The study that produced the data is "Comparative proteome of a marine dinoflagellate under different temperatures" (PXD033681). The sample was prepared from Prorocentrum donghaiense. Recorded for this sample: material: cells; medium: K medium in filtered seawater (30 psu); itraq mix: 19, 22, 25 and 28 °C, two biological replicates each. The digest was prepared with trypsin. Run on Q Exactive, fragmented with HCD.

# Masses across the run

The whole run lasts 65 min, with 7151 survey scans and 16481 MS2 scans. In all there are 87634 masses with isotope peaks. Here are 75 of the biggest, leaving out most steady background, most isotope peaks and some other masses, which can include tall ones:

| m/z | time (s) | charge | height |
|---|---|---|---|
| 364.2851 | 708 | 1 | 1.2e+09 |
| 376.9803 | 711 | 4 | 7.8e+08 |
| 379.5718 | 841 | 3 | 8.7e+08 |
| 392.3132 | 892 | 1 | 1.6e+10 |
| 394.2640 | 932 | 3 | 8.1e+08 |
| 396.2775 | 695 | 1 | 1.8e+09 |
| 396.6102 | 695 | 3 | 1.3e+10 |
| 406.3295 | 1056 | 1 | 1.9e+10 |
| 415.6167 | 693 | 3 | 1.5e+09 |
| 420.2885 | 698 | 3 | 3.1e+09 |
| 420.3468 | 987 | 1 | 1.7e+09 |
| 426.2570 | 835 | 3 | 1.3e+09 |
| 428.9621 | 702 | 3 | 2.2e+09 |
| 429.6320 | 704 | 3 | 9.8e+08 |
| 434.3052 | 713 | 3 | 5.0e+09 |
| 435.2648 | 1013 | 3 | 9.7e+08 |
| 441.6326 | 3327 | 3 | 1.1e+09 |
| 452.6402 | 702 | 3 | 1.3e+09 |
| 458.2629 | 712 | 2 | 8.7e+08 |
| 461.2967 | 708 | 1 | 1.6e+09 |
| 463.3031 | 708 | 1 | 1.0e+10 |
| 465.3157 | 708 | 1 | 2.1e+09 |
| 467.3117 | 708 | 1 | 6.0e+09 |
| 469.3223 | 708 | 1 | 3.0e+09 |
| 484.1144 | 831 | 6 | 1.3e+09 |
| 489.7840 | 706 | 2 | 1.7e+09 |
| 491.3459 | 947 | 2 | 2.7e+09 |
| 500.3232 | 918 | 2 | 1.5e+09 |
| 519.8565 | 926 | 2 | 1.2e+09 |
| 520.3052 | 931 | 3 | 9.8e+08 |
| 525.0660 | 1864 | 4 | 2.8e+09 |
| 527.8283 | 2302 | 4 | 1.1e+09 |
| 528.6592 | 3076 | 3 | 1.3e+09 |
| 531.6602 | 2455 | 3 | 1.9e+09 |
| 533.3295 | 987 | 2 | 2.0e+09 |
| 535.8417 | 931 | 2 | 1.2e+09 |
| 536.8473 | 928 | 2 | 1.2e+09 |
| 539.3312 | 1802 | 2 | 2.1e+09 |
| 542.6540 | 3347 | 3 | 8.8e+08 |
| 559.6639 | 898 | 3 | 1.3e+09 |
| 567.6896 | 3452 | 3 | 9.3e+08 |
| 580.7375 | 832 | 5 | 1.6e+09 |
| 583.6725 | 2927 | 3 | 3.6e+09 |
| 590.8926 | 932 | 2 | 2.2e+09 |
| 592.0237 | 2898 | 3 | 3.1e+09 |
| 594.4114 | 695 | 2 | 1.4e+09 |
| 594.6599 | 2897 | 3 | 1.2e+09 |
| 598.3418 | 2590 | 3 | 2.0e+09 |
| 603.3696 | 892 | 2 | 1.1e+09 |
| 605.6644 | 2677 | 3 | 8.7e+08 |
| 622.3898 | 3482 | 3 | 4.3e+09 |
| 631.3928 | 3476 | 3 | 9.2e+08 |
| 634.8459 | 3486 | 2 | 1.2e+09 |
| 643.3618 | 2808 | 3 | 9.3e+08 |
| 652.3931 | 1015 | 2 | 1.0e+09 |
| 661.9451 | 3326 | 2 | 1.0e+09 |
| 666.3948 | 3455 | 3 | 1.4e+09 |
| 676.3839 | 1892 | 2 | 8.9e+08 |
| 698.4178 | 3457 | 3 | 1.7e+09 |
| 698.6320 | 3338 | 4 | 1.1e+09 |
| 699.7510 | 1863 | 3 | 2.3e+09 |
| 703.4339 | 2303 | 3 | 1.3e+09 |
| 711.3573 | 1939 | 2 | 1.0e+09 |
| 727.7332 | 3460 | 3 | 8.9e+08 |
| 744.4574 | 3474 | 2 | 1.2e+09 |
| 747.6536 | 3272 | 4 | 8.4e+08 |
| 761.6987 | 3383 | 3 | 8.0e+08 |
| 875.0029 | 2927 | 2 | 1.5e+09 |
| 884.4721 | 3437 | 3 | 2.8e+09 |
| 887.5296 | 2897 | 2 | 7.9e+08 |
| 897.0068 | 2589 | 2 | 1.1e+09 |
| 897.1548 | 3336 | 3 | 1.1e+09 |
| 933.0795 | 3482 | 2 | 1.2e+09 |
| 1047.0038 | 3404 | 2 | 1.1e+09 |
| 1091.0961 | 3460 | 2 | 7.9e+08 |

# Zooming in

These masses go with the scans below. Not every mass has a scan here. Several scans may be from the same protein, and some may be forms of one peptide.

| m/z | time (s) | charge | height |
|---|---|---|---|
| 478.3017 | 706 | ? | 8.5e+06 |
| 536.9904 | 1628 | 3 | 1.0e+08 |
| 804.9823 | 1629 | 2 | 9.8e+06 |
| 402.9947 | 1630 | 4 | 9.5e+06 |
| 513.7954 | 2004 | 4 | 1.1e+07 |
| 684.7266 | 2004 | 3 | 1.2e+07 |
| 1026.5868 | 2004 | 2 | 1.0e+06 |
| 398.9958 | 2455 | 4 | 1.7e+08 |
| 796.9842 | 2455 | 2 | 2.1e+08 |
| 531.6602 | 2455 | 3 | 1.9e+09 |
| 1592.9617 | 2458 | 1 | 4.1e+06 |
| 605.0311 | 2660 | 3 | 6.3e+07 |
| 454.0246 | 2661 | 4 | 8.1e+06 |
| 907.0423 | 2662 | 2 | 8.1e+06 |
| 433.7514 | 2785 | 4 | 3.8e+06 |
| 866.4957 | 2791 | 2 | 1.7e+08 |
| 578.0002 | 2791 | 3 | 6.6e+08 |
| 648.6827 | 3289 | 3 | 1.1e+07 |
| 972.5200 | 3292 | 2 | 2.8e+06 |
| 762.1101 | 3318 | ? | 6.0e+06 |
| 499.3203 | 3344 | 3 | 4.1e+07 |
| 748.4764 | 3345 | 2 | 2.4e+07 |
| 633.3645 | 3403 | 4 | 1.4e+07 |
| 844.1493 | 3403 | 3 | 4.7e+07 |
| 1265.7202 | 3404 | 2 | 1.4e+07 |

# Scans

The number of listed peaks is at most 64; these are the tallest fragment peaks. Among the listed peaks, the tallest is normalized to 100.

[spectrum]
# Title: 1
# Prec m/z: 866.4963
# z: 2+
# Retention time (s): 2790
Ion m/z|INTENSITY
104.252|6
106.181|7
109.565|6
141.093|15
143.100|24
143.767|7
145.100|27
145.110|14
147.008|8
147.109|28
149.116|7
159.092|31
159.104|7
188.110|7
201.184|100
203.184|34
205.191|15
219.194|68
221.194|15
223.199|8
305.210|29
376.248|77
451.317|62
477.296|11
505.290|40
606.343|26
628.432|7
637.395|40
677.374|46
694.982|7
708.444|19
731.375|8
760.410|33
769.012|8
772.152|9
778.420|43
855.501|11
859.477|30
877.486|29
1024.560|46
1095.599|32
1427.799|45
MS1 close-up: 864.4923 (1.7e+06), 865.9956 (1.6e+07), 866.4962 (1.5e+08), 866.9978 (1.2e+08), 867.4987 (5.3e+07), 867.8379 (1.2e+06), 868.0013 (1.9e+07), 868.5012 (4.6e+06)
Fragment assignments:
* 376.25 = b1
* 451.32 = y1
* 1024.56 = b7
* 677.37 = b4
* 778.42 = b5
* 505.29 = b2
* 637.40 = y2
* 760.41 = b5-H2O
* 1095.60 = b8
* 159.09 = imm(W)
* 859.48 = b6-H2O
* 877.49 = b6
* 305.21 = tag ion
* 606.34 = b3
* 477.30 = a2
* 855.50 = y4
Assignment: (itraq8)-AETATVFAWK(itraq8)
Estimated probability: 99%
From: a variant or close relative of Adenosylhomocysteinase (PCOR1329_LOCUS9639, A0ABN9Q852, Prorocentrum cordatum)

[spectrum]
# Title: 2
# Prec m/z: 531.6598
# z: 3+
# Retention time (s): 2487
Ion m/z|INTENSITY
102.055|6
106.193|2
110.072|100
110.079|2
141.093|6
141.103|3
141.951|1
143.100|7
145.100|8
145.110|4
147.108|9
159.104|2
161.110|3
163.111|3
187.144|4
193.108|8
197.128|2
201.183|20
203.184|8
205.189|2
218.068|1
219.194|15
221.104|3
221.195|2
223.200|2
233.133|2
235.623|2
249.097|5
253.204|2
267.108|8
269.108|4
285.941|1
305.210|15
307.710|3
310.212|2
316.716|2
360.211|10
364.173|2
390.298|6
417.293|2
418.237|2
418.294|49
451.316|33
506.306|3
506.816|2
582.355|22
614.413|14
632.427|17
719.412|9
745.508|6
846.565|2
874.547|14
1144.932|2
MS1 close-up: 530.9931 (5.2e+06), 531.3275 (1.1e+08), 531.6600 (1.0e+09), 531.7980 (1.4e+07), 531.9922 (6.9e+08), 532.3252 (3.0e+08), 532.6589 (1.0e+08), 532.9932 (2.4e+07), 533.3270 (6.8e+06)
Fragment assignments:
* 110.07 = imm(H)
* 418.29 = b1
* 451.32 = y1
* 582.36 = y2
* 632.43 = b3
* 305.21 = tag ion
* 874.55 = b5
* 614.41 = b3-H2O
* 360.21 = y3²⁺
* 719.41 = y3
* 267.11 = int EH
* 745.51 = b4
* 390.30 = a1
* 102.06 = imm(E)
* 249.10 = int EH-H2O
* 506.31 = b6²⁺
Assignment: (itraq8)-IITLEHMK(itraq8)
Estimated probability: 99%
From: Adenosylhomocysteinase (PCOR1329_LOCUS9639, A0ABN9Q852, Prorocentrum cordatum)

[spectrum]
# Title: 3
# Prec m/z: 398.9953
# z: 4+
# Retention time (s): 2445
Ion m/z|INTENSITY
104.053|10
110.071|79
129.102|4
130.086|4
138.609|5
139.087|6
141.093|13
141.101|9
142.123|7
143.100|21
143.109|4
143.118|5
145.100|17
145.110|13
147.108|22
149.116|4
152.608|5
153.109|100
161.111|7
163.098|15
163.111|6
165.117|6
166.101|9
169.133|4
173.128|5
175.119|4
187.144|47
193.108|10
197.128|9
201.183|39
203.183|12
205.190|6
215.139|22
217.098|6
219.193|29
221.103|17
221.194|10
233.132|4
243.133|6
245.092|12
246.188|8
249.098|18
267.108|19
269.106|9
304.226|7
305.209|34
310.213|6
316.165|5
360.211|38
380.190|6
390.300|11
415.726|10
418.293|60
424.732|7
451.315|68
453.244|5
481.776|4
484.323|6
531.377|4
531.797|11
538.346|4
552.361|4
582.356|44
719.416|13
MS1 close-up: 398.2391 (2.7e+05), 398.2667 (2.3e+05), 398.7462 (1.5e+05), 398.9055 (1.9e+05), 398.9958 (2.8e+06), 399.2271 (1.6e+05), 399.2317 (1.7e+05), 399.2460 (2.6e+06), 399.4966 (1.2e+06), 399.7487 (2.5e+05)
The same neutral mass as scan 2, at another charge. The peaks in common include scan 2's b1, y1, y2, y3 and y3²⁺.
Fragment assignments:
* 110.07 = imm(H)
* 451.32 = y1
* 418.29 = b1
* 582.36 = y2
* 360.21 = y3²⁺
* 305.21 = tag ion
* 719.42 = y3
* 531.80 = y6²⁺
* 390.30 = a1
* 104.05 = imm(M)
* 415.73 = y4-H2O²⁺
* 424.73 = y4²⁺
* 380.19 = int LEH
* 531.38 = b2
Assignment: (itraq8)-IITLEHMK(itraq8)
Estimated probability: 99%
From: Adenosylhomocysteinase (PCOR1329_LOCUS9639, A0ABN9Q852, Prorocentrum cordatum)

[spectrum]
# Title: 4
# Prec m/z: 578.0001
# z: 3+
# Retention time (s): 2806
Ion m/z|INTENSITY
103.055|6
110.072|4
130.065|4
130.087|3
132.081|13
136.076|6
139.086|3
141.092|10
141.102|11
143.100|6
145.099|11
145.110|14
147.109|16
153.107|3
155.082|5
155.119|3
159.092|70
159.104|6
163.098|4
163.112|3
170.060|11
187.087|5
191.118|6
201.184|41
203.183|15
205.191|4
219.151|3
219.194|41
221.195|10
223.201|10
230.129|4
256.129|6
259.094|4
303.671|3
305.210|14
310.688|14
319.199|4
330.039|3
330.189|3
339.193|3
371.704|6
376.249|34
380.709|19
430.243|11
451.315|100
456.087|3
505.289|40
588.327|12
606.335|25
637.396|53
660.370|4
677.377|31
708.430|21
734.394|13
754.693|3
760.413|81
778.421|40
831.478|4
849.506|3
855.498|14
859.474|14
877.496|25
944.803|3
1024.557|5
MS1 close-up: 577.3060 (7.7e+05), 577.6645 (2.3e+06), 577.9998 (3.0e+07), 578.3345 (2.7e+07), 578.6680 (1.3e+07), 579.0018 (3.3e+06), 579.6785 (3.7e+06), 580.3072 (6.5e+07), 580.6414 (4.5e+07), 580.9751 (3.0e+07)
Same neutral mass as scan 1, at another charge and at about the same time. The peaks in common include scan 1's b3, b4, b5, b6, b7, y1, y2 and y4.
Fragment assignments:
* 451.32 = y1
* 760.41 = b5-H2O
* 159.09 = imm(W)
* 637.40 = y2
* 778.42 = b5
* 505.29 = b2
* 376.25 = b1
* 677.38 = b4
* 606.34 = b3
* 877.50 = b6
* 708.43 = y3
* 310.69 = y2-NH3²⁺
* 305.21 = tag ion
* 859.47 = b6-H2O
* 855.50 = y4
* 588.33 = b3-H2O
* 1024.56 = b7
* 319.20 = y2²⁺
Assignment: (itraq8)-AETATVFAWK(itraq8)
Estimated probability: 99%
From: a variant or close relative of Adenosylhomocysteinase (PCOR1329_LOCUS9639, A0ABN9Q852, Prorocentrum cordatum)

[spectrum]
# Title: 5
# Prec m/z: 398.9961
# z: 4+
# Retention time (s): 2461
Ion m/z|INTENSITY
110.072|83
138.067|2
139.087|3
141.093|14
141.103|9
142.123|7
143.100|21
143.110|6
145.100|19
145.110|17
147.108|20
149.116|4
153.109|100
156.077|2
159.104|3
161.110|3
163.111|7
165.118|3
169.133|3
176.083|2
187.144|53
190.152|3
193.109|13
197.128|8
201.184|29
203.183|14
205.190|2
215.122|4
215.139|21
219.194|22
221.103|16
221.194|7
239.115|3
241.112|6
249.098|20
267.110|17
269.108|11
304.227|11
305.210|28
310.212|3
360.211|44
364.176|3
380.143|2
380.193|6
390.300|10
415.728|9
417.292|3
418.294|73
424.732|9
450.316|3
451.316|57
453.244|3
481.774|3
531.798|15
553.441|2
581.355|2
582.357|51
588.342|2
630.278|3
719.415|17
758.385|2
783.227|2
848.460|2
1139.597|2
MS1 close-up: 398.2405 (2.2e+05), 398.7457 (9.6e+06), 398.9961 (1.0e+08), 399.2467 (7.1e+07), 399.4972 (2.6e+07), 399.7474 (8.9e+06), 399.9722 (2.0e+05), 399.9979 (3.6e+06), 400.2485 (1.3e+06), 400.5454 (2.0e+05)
The same neutral mass as scan 2, in a different charge state and at about the same time. The peaks in common include scan 2's b1, y1, y2, y3 and y3²⁺.
Fragment assignments:
* 110.07 = imm(H)
* 418.29 = b1
* 451.32 = y1
* 582.36 = y2
* 360.21 = y3²⁺
* 305.21 = tag ion
* 719.42 = y3
* 531.80 = y6²⁺
* 390.30 = a1
* 424.73 = y4²⁺
* 415.73 = y4-H2O²⁺
* 380.19 = int LEH
* 848.46 = y4
* 588.34 = y7²⁺
Assignment: (itraq8)-IITLEHMK(itraq8)
Estimated probability: 99%
From: Adenosylhomocysteinase (PCOR1329_LOCUS9639, A0ABN9Q852, Prorocentrum cordatum)

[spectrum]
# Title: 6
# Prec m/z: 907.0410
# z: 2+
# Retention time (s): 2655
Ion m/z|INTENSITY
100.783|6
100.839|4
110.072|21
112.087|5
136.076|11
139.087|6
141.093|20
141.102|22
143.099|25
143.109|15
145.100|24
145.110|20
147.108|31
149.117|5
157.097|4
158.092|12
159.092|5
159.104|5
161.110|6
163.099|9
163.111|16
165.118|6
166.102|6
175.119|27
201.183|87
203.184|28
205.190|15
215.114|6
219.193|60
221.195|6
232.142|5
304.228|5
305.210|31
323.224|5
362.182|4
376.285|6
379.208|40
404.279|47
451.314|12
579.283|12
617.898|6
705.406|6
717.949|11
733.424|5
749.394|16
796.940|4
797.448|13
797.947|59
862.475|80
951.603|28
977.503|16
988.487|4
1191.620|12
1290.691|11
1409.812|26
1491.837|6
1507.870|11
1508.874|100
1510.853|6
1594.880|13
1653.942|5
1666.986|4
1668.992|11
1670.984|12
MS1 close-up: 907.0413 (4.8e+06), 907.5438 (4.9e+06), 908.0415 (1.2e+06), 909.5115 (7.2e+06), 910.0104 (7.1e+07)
Fragment assignments:
* 862.48 = y8
* 404.28 = b1
* 379.21 = y3
* 305.21 = tag ion
* 951.60 = b3
* 175.12 = y1
* 1409.81 = y10
* 977.50 = y9
* 749.39 = y7
* 579.28 = y5
* 158.09 = y1-NH3
* 717.95 = b8²⁺
* 617.90 = b6²⁺
* 376.29 = a1
* 215.11 = y2-NH3
* 705.41 = y10²⁺
* 232.14 = y2
* 112.09 = imm(R-NH3)
* 362.18 = y3-NH3
Assignment: (itraq8)-VK(itraq8)DIGLAEFGR
Estimated probability: 99%
From: a variant or close relative of Adenosylhomocysteinase (PCOR1329_LOCUS9639, A0ABN9Q852, Prorocentrum cordatum)

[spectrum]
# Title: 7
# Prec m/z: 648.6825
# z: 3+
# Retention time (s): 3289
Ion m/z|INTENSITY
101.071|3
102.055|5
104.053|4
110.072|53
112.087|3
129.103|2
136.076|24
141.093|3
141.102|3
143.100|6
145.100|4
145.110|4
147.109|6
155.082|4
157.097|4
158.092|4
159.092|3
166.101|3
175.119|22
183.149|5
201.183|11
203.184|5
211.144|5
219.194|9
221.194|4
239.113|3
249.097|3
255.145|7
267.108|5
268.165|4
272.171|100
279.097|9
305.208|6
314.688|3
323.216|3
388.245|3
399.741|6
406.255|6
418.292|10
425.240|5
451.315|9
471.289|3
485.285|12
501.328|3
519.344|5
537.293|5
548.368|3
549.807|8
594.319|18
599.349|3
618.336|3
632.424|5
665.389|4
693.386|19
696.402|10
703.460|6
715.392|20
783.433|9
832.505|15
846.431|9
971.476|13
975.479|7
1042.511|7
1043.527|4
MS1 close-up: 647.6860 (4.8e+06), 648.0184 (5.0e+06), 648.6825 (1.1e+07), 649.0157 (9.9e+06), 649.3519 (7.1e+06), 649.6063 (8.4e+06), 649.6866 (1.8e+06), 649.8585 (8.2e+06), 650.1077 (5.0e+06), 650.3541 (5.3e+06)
Fragment assignments:
* 110.07 = imm(H)
* 175.12 = y1
* 715.39 = y7
* 832.51 = b5
* 485.29 = b6²⁺
* 418.29 = b1
* 846.43 = y8
* 549.81 = b7²⁺
* 975.48 = y9
* 703.46 = b4
* 102.06 = imm(E)
* 632.42 = b3
* 519.34 = b2
* 158.09 = y1-NH3
* 268.17 = int PGL
* 104.05 = imm(M)
* 501.33 = b2-H2O
* 618.34 = y6
* 112.09 = imm(R-NH3)
Assignment: (itraq8)-LTLAEHEMPGLMAAR
Estimated probability: 99%
From: Adenosylhomocysteinase (PCOR1329_LOCUS9639, A0ABN9Q852, Prorocentrum cordatum)

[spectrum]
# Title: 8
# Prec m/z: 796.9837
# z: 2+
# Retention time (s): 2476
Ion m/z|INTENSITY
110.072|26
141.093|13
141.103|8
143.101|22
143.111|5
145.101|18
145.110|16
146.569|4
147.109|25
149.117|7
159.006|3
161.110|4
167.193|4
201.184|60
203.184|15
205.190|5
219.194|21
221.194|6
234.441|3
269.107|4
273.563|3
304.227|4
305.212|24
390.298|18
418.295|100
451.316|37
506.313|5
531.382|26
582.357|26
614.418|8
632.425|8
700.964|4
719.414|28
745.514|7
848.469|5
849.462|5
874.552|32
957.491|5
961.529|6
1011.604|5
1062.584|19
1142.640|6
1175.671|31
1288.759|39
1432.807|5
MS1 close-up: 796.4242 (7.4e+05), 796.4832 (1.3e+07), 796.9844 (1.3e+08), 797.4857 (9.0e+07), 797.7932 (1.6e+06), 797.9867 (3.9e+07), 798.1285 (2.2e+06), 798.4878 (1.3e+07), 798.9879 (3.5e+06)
Same neutral mass as scan 3, at another charge. Shared peaks include that scan's b1, b2, y1, y2 and y3.
Fragment assignments:
* 418.30 = b1
* 451.32 = y1
* 874.55 = b5
* 1175.67 = y7
* 719.41 = y3
* 531.38 = b2
* 582.36 = y2
* 110.07 = imm(H)
* 305.21 = tag ion
* 1062.58 = y6
* 390.30 = a1
* 632.43 = b3
* 614.42 = b3-H2O
* 745.51 = b4
* 1142.64 = b7
* 961.53 = y5
* 506.31 = b6²⁺
* 1011.60 = b6
* 269.11 = int HM
Assignment: (itraq8)-IITLEHMK(itraq8)
Estimated probability: 99%
From: Adenosylhomocysteinase (PCOR1329_LOCUS9639, A0ABN9Q852, Prorocentrum cordatum)

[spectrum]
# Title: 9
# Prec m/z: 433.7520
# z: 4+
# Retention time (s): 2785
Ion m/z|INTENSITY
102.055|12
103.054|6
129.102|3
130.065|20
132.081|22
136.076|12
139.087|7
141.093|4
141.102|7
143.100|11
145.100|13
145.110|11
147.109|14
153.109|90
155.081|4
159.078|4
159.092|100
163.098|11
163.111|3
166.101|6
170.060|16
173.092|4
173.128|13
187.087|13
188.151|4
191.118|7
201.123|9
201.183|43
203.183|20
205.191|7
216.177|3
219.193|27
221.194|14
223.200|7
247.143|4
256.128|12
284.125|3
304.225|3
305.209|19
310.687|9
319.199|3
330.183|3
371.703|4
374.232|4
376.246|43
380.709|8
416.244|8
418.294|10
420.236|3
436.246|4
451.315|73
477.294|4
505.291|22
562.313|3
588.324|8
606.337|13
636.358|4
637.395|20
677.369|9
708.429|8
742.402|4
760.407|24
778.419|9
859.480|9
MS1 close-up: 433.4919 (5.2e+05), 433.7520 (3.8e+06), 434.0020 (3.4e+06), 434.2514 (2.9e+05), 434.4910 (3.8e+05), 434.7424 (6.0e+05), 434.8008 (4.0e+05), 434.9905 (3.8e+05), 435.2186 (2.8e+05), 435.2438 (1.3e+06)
The same neutral mass as scan 4, in a different charge state and at about the same time. Shared peaks include scan 4's b2, b3, b4, b5, y1, y2, y2²⁺ and y3.
Fragment assignments:
* 159.09 = imm(W)
* 451.32 = y1
* 376.25 = b1
* 760.41 = b5-H2O
* 505.29 = b2
* 637.40 = y2
* 305.21 = tag ion
* 606.34 = b3
* 102.06 = imm(E)
* 778.42 = b5
* 859.48 = b6-H2O
* 310.69 = y2-NH3²⁺
* 677.37 = b4
* 708.43 = y3
* 588.32 = b3-H2O
* 477.29 = a2
* 319.20 = y2²⁺
Assignment: (itraq8)-AETATVFAWK(itraq8)
Estimated probability: 99%
From: a variant or close relative of Adenosylhomocysteinase (PCOR1329_LOCUS9639, A0ABN9Q852, Prorocentrum cordatum)

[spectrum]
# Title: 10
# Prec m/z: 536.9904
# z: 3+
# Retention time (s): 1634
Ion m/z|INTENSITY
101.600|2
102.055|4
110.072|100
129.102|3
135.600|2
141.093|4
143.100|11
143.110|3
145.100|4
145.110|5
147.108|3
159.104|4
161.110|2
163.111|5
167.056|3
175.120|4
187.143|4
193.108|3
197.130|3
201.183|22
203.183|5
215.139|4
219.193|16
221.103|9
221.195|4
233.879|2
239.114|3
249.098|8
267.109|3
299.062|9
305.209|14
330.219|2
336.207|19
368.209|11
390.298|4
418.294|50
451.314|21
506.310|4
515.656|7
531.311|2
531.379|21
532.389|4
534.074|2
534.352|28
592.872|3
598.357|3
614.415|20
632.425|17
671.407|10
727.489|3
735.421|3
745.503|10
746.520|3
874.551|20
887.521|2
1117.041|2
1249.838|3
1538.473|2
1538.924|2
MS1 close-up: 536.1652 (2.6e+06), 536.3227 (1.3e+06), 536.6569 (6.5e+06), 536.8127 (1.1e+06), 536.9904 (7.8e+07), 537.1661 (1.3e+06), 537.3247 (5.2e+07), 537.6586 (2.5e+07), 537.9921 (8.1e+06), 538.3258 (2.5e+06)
Compared with scan 2, this peptide measures about 15.99 Da heavier. Recurring here: that scan's b1, b3, b4, b5, b6²⁺ and y1. Shifted by that mass, divided by the ion's charge: that scan's y2 to 598.36, y3²⁺ to 368.21.
Fragment assignments:
* 110.07 = imm(H)
* 418.29 = b1
* 534.35 = y2-CH4SO
* 451.31 = y1
* 531.38 = b2
* 614.42 = b3-H2O
* 874.55 = b5
* 336.21 = y3-CH4SO²⁺
* 632.43 = b3
* 305.21 = tag ion
* 368.21 = y3²⁺
* 671.41 = y3-CH4SO
* 745.50 = b4
* 249.10 = int EH-H2O
* 515.66 = precursor-CH4SO³⁺
* 390.30 = a1
* 102.06 = imm(E)
* 187.14 = int IT-CO
* 215.14 = int IT
* 506.31 = b6²⁺
* 239.11 = int EH-CO
* 598.36 = y2
* 727.49 = b4-H2O
* 267.11 = int EH
* 531.31 = precursor-NH3³⁺
Assignment: (itraq8)-IITLEHM(ox)K(itraq8)
Estimated probability: 99%
From: Adenosylhomocysteinase (PCOR1329_LOCUS9639, A0ABN9Q852, Prorocentrum cordatum)

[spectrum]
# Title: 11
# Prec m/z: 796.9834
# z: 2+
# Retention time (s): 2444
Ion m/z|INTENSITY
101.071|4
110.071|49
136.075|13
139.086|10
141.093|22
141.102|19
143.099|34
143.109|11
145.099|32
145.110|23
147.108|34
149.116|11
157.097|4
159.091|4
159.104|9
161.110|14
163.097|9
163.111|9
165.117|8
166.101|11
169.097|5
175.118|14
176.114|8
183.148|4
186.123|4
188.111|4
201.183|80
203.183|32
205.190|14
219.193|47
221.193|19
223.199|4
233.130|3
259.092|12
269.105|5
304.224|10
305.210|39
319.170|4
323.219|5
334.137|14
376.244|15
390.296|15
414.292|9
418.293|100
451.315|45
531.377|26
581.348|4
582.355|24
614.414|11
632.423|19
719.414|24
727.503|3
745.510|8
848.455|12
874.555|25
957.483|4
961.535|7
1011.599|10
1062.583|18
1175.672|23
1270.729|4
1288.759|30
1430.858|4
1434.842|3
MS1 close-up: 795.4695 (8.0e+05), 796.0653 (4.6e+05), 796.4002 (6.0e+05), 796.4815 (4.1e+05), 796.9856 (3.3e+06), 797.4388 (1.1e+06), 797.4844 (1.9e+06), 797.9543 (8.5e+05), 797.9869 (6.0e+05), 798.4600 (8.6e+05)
Same neutral mass as scan 3, in a different charge state and at about the same time. Recurring here: that scan's b1, b2, y1, y2 and y3.
Fragment assignments:
* 418.29 = b1
* 110.07 = imm(H)
* 451.32 = y1
* 305.21 = tag ion
* 531.38 = b2
* 874.56 = b5
* 582.36 = y2
* 719.41 = y3
* 1175.67 = y7
* 632.42 = b3
* 1062.58 = y6
* 390.30 = a1
* 848.46 = y4
* 614.41 = b3-H2O
* 1011.60 = b6
* 745.51 = b4
* 961.54 = y5
* 727.50 = b4-H2O
Assignment: (itraq8)-IITLEHMK(itraq8)
Estimated probability: 99%
From: Adenosylhomocysteinase (PCOR1329_LOCUS9639, A0ABN9Q852, Prorocentrum cordatum)

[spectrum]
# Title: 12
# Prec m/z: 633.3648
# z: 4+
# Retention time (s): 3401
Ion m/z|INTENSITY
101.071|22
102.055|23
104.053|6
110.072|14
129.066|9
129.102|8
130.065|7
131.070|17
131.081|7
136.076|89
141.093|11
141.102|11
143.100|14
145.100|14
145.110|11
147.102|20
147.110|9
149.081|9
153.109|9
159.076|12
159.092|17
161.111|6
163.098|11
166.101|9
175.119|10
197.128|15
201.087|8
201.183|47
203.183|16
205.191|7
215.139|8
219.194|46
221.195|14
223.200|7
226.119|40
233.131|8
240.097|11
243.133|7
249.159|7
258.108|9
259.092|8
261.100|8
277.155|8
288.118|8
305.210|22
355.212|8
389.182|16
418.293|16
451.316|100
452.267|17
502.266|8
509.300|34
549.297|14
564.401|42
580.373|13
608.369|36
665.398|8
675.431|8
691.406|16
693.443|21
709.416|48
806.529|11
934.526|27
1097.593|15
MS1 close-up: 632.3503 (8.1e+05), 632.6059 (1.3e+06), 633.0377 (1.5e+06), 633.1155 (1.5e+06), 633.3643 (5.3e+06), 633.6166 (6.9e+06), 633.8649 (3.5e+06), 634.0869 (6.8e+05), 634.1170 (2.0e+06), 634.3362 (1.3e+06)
Fragment assignments:
* 451.32 = y1
* 136.08 = imm(Y)
* 709.42 = b4
* 564.40 = y2
* 226.12 = int PQ
* 608.37 = b3
* 509.30 = b2
* 934.53 = b6
* 102.06 = imm(E)
* 305.21 = tag ion
* 101.07 = imm(Q)
* 693.44 = y3
* 389.18 = int PQY
* 691.41 = b4-H2O
* 1097.59 = b7
* 580.37 = a3
* 159.08 = int SA
* 806.53 = y4
* 240.10 = int EQ-H2O
* 258.11 = int EQ
* 502.27 = int PQYL
* 215.14 = int LE-CO
* 288.12 = int SAE
* 675.43 = y3-H2O
* 201.09 = int AE
* 277.16 = int YL
* 131.08 = int SA-CO
* 243.13 = int LE
* 249.16 = int YL-CO
Assignment: (itraq8)-FGVTPQYLVSAEQLEIK(itraq8)
Estimated probability: 99%
From: Glutamate synthase domain-containing protein (PCOR1329_LOCUS22041, A0ABN9RMA1, Prorocentrum cordatum)

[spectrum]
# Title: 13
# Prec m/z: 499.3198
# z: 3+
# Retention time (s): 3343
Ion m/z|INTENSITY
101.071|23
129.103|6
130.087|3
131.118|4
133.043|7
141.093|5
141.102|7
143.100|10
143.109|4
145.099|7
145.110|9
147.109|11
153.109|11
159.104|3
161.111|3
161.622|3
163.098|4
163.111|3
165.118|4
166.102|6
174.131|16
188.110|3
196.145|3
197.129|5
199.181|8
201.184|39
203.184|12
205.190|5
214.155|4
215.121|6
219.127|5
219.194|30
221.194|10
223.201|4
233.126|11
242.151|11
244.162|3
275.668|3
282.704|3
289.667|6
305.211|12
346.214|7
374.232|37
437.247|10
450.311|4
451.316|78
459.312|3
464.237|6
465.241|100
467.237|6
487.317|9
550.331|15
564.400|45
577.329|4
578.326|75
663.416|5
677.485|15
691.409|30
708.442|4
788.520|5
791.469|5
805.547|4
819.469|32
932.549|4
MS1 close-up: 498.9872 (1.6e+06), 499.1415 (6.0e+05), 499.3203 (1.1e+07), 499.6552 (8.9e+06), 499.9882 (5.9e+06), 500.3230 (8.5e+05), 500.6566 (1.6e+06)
Fragment assignments:
* 465.24 = b1
* 451.32 = y1
* 578.33 = b2
* 564.40 = y2
* 819.47 = b4
* 691.41 = b3
* 101.07 = imm(Q)
* 677.49 = y3
* 550.33 = a2
* 305.21 = tag ion
* 242.15 = int LQ
* 437.25 = a1
* 133.04 = imm(C(cam))
* 791.47 = a4
* 788.52 = y4-NH3
* 663.42 = a3
* 805.55 = y4
* 214.16 = int LQ-CO
* 932.55 = b5
* 282.70 = y2²⁺
Assignment: (itraq8)-C(cam)ILQLLK(itraq8)
Estimated probability: 99%
From: Adenosylhomocysteinase (PCOR1329_LOCUS9639, A0ABN9Q852, Prorocentrum cordatum)

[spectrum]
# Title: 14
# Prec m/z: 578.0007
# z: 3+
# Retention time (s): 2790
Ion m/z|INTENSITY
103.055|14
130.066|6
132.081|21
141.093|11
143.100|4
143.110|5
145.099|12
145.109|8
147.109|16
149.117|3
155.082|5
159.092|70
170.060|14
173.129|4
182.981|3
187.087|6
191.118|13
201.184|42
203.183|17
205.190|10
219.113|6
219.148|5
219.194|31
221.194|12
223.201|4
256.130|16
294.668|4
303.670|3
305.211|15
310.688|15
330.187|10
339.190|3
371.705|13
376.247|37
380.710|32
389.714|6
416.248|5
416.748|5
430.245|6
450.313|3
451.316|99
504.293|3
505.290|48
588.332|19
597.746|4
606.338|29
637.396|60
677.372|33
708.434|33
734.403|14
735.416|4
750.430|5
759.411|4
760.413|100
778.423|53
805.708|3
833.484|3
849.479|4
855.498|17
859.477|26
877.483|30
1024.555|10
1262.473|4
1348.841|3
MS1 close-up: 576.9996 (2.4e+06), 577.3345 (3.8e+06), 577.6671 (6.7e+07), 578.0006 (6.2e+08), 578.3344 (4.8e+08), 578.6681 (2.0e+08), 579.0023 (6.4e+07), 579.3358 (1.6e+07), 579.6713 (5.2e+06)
Same neutral mass as scan 9, at another charge and at about the same time. Recurring here: that scan's b1, b2, b3, b4, b5, y1, y2 and y3.
Fragment assignments:
* 760.41 = b5-H2O
* 451.32 = y1
* 159.09 = imm(W)
* 637.40 = y2
* 778.42 = b5
* 505.29 = b2
* 376.25 = b1
* 677.37 = b4
* 708.43 = y3
* 877.48 = b6
* 606.34 = b3
* 859.48 = b6-H2O
* 588.33 = b3-H2O
* 855.50 = y4
* 310.69 = y2-NH3²⁺
* 305.21 = tag ion
* 191.12 = int FA-CO
* 1024.56 = b7
* 219.11 = int FA
* 750.43 = a5
Assignment: (itraq8)-AETATVFAWK(itraq8)
Estimated probability: 99%
From: a variant or close relative of Adenosylhomocysteinase (PCOR1329_LOCUS9639, A0ABN9Q852, Prorocentrum cordatum)

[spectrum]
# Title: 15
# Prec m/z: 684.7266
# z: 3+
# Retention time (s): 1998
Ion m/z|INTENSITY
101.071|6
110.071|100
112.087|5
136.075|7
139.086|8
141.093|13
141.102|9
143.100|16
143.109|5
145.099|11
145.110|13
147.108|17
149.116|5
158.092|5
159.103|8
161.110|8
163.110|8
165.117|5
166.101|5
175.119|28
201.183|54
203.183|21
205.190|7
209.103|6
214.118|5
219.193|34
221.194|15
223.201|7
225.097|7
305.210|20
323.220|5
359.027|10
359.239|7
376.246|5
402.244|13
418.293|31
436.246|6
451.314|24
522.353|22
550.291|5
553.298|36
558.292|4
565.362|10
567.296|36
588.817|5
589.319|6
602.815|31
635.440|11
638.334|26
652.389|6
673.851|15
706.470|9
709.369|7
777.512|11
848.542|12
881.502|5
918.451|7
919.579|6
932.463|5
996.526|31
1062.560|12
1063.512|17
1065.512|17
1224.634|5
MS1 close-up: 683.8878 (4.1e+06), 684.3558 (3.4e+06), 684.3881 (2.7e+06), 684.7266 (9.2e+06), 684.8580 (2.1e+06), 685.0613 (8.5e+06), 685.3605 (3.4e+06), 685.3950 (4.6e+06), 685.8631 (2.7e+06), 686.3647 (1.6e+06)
Fragment assignments:
* 110.07 = imm(H)
* 567.30 = b7²⁺
* 418.29 = b1
* 602.82 = b8²⁺
* 996.53 = b6
* 638.33 = b9²⁺
* 451.31 = y1
* 522.35 = y2
* 305.21 = tag ion
* 673.85 = b10²⁺
* 848.54 = y6
* 777.51 = y5
* 635.44 = y3
* 565.36 = b2
* 706.47 = y4
* 709.37 = b11²⁺
* 652.39 = b3
* 101.07 = imm(Q)
* 919.58 = y7
* 209.10 = int HA
* 881.50 = b5
* 214.12 = int AAA
* 558.29 = b7-H2O²⁺
Assignment: (itraq8)-IFSTQDHAAAAIAK(itraq8)
Estimated probability: 99%
From: Adenosylhomocysteinase (PCOR1329_LOCUS9639, A0ABN9Q852, Prorocentrum cordatum)

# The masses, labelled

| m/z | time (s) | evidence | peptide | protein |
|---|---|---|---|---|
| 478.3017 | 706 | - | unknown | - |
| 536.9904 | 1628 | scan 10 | (itraq8)-IITLEHM(ox)K(itraq8) | Adenosylhomocysteinase (A0ABN9Q852) |
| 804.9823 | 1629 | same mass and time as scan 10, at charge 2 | (itraq8)-IITLEHM(ox)K(itraq8) | Adenosylhomocysteinase (A0ABN9Q852) |
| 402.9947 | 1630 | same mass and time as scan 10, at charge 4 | (itraq8)-IITLEHM(ox)K(itraq8) | Adenosylhomocysteinase (A0ABN9Q852) |
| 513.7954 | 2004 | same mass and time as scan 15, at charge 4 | (itraq8)-IFSTQDHAAAAIAK(itraq8) | Adenosylhomocysteinase (A0ABN9Q852) |
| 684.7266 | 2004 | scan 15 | (itraq8)-IFSTQDHAAAAIAK(itraq8) | Adenosylhomocysteinase (A0ABN9Q852) |
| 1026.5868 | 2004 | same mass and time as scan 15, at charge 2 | (itraq8)-IFSTQDHAAAAIAK(itraq8) | Adenosylhomocysteinase (A0ABN9Q852) |
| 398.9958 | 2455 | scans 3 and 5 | (itraq8)-IITLEHMK(itraq8) | Adenosylhomocysteinase (A0ABN9Q852) |
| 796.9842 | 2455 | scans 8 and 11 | (itraq8)-IITLEHMK(itraq8) | Adenosylhomocysteinase (A0ABN9Q852) |
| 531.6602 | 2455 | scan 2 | (itraq8)-IITLEHMK(itraq8) | Adenosylhomocysteinase (A0ABN9Q852) |
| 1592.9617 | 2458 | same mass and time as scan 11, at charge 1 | (itraq8)-IITLEHMK(itraq8) | Adenosylhomocysteinase (A0ABN9Q852) |
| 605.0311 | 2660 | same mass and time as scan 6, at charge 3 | (itraq8)-VK(itraq8)DIGLAEFGR | a variant or close relative of Adenosylhomocysteinase (A0ABN9Q852) |
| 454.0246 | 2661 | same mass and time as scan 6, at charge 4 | (itraq8)-VK(itraq8)DIGLAEFGR | a variant or close relative of Adenosylhomocysteinase (A0ABN9Q852) |
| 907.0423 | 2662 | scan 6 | (itraq8)-VK(itraq8)DIGLAEFGR | a variant or close relative of Adenosylhomocysteinase (A0ABN9Q852) |
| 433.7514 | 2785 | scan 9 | (itraq8)-AETATVFAWK(itraq8) | a variant or close relative of Adenosylhomocysteinase (A0ABN9Q852) |
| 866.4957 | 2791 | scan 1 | (itraq8)-AETATVFAWK(itraq8) | a variant or close relative of Adenosylhomocysteinase (A0ABN9Q852) |
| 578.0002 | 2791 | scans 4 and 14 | (itraq8)-AETATVFAWK(itraq8) | a variant or close relative of Adenosylhomocysteinase (A0ABN9Q852) |
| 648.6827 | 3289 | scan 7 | (itraq8)-LTLAEHEMPGLMAAR | Adenosylhomocysteinase (A0ABN9Q852) |
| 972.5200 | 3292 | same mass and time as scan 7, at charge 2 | (itraq8)-LTLAEHEMPGLMAAR | Adenosylhomocysteinase (A0ABN9Q852) |
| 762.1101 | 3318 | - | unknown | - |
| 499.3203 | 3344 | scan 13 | (itraq8)-C(cam)ILQLLK(itraq8) | Adenosylhomocysteinase (A0ABN9Q852) |
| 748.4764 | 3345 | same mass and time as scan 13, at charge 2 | (itraq8)-C(cam)ILQLLK(itraq8) | Adenosylhomocysteinase (A0ABN9Q852) |
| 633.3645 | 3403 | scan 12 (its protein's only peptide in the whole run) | (itraq8)-FGVTPQYLVSAEQLEIK(itraq8) | Glutamate synthase domain-containing protein (A0ABN9RMA1) (rests on one peptide) |
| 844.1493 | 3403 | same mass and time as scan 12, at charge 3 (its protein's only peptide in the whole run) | (itraq8)-FGVTPQYLVSAEQLEIK(itraq8) | Glutamate synthase domain-containing protein (A0ABN9RMA1) (rests on one peptide) |
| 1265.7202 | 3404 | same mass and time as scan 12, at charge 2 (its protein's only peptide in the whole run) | (itraq8)-FGVTPQYLVSAEQLEIK(itraq8) | Glutamate synthase domain-containing protein (A0ABN9RMA1) (rests on one peptide) |

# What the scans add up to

- Scans 1, 2, 3, 4, 5, 6, 7, 8, 9, 10, 11, 13, 14 and 15: 6 peptides of Adenosylhomocysteinase (PCOR1329_LOCUS9639, A0ABN9Q852, Prorocentrum cordatum) or of its close relatives.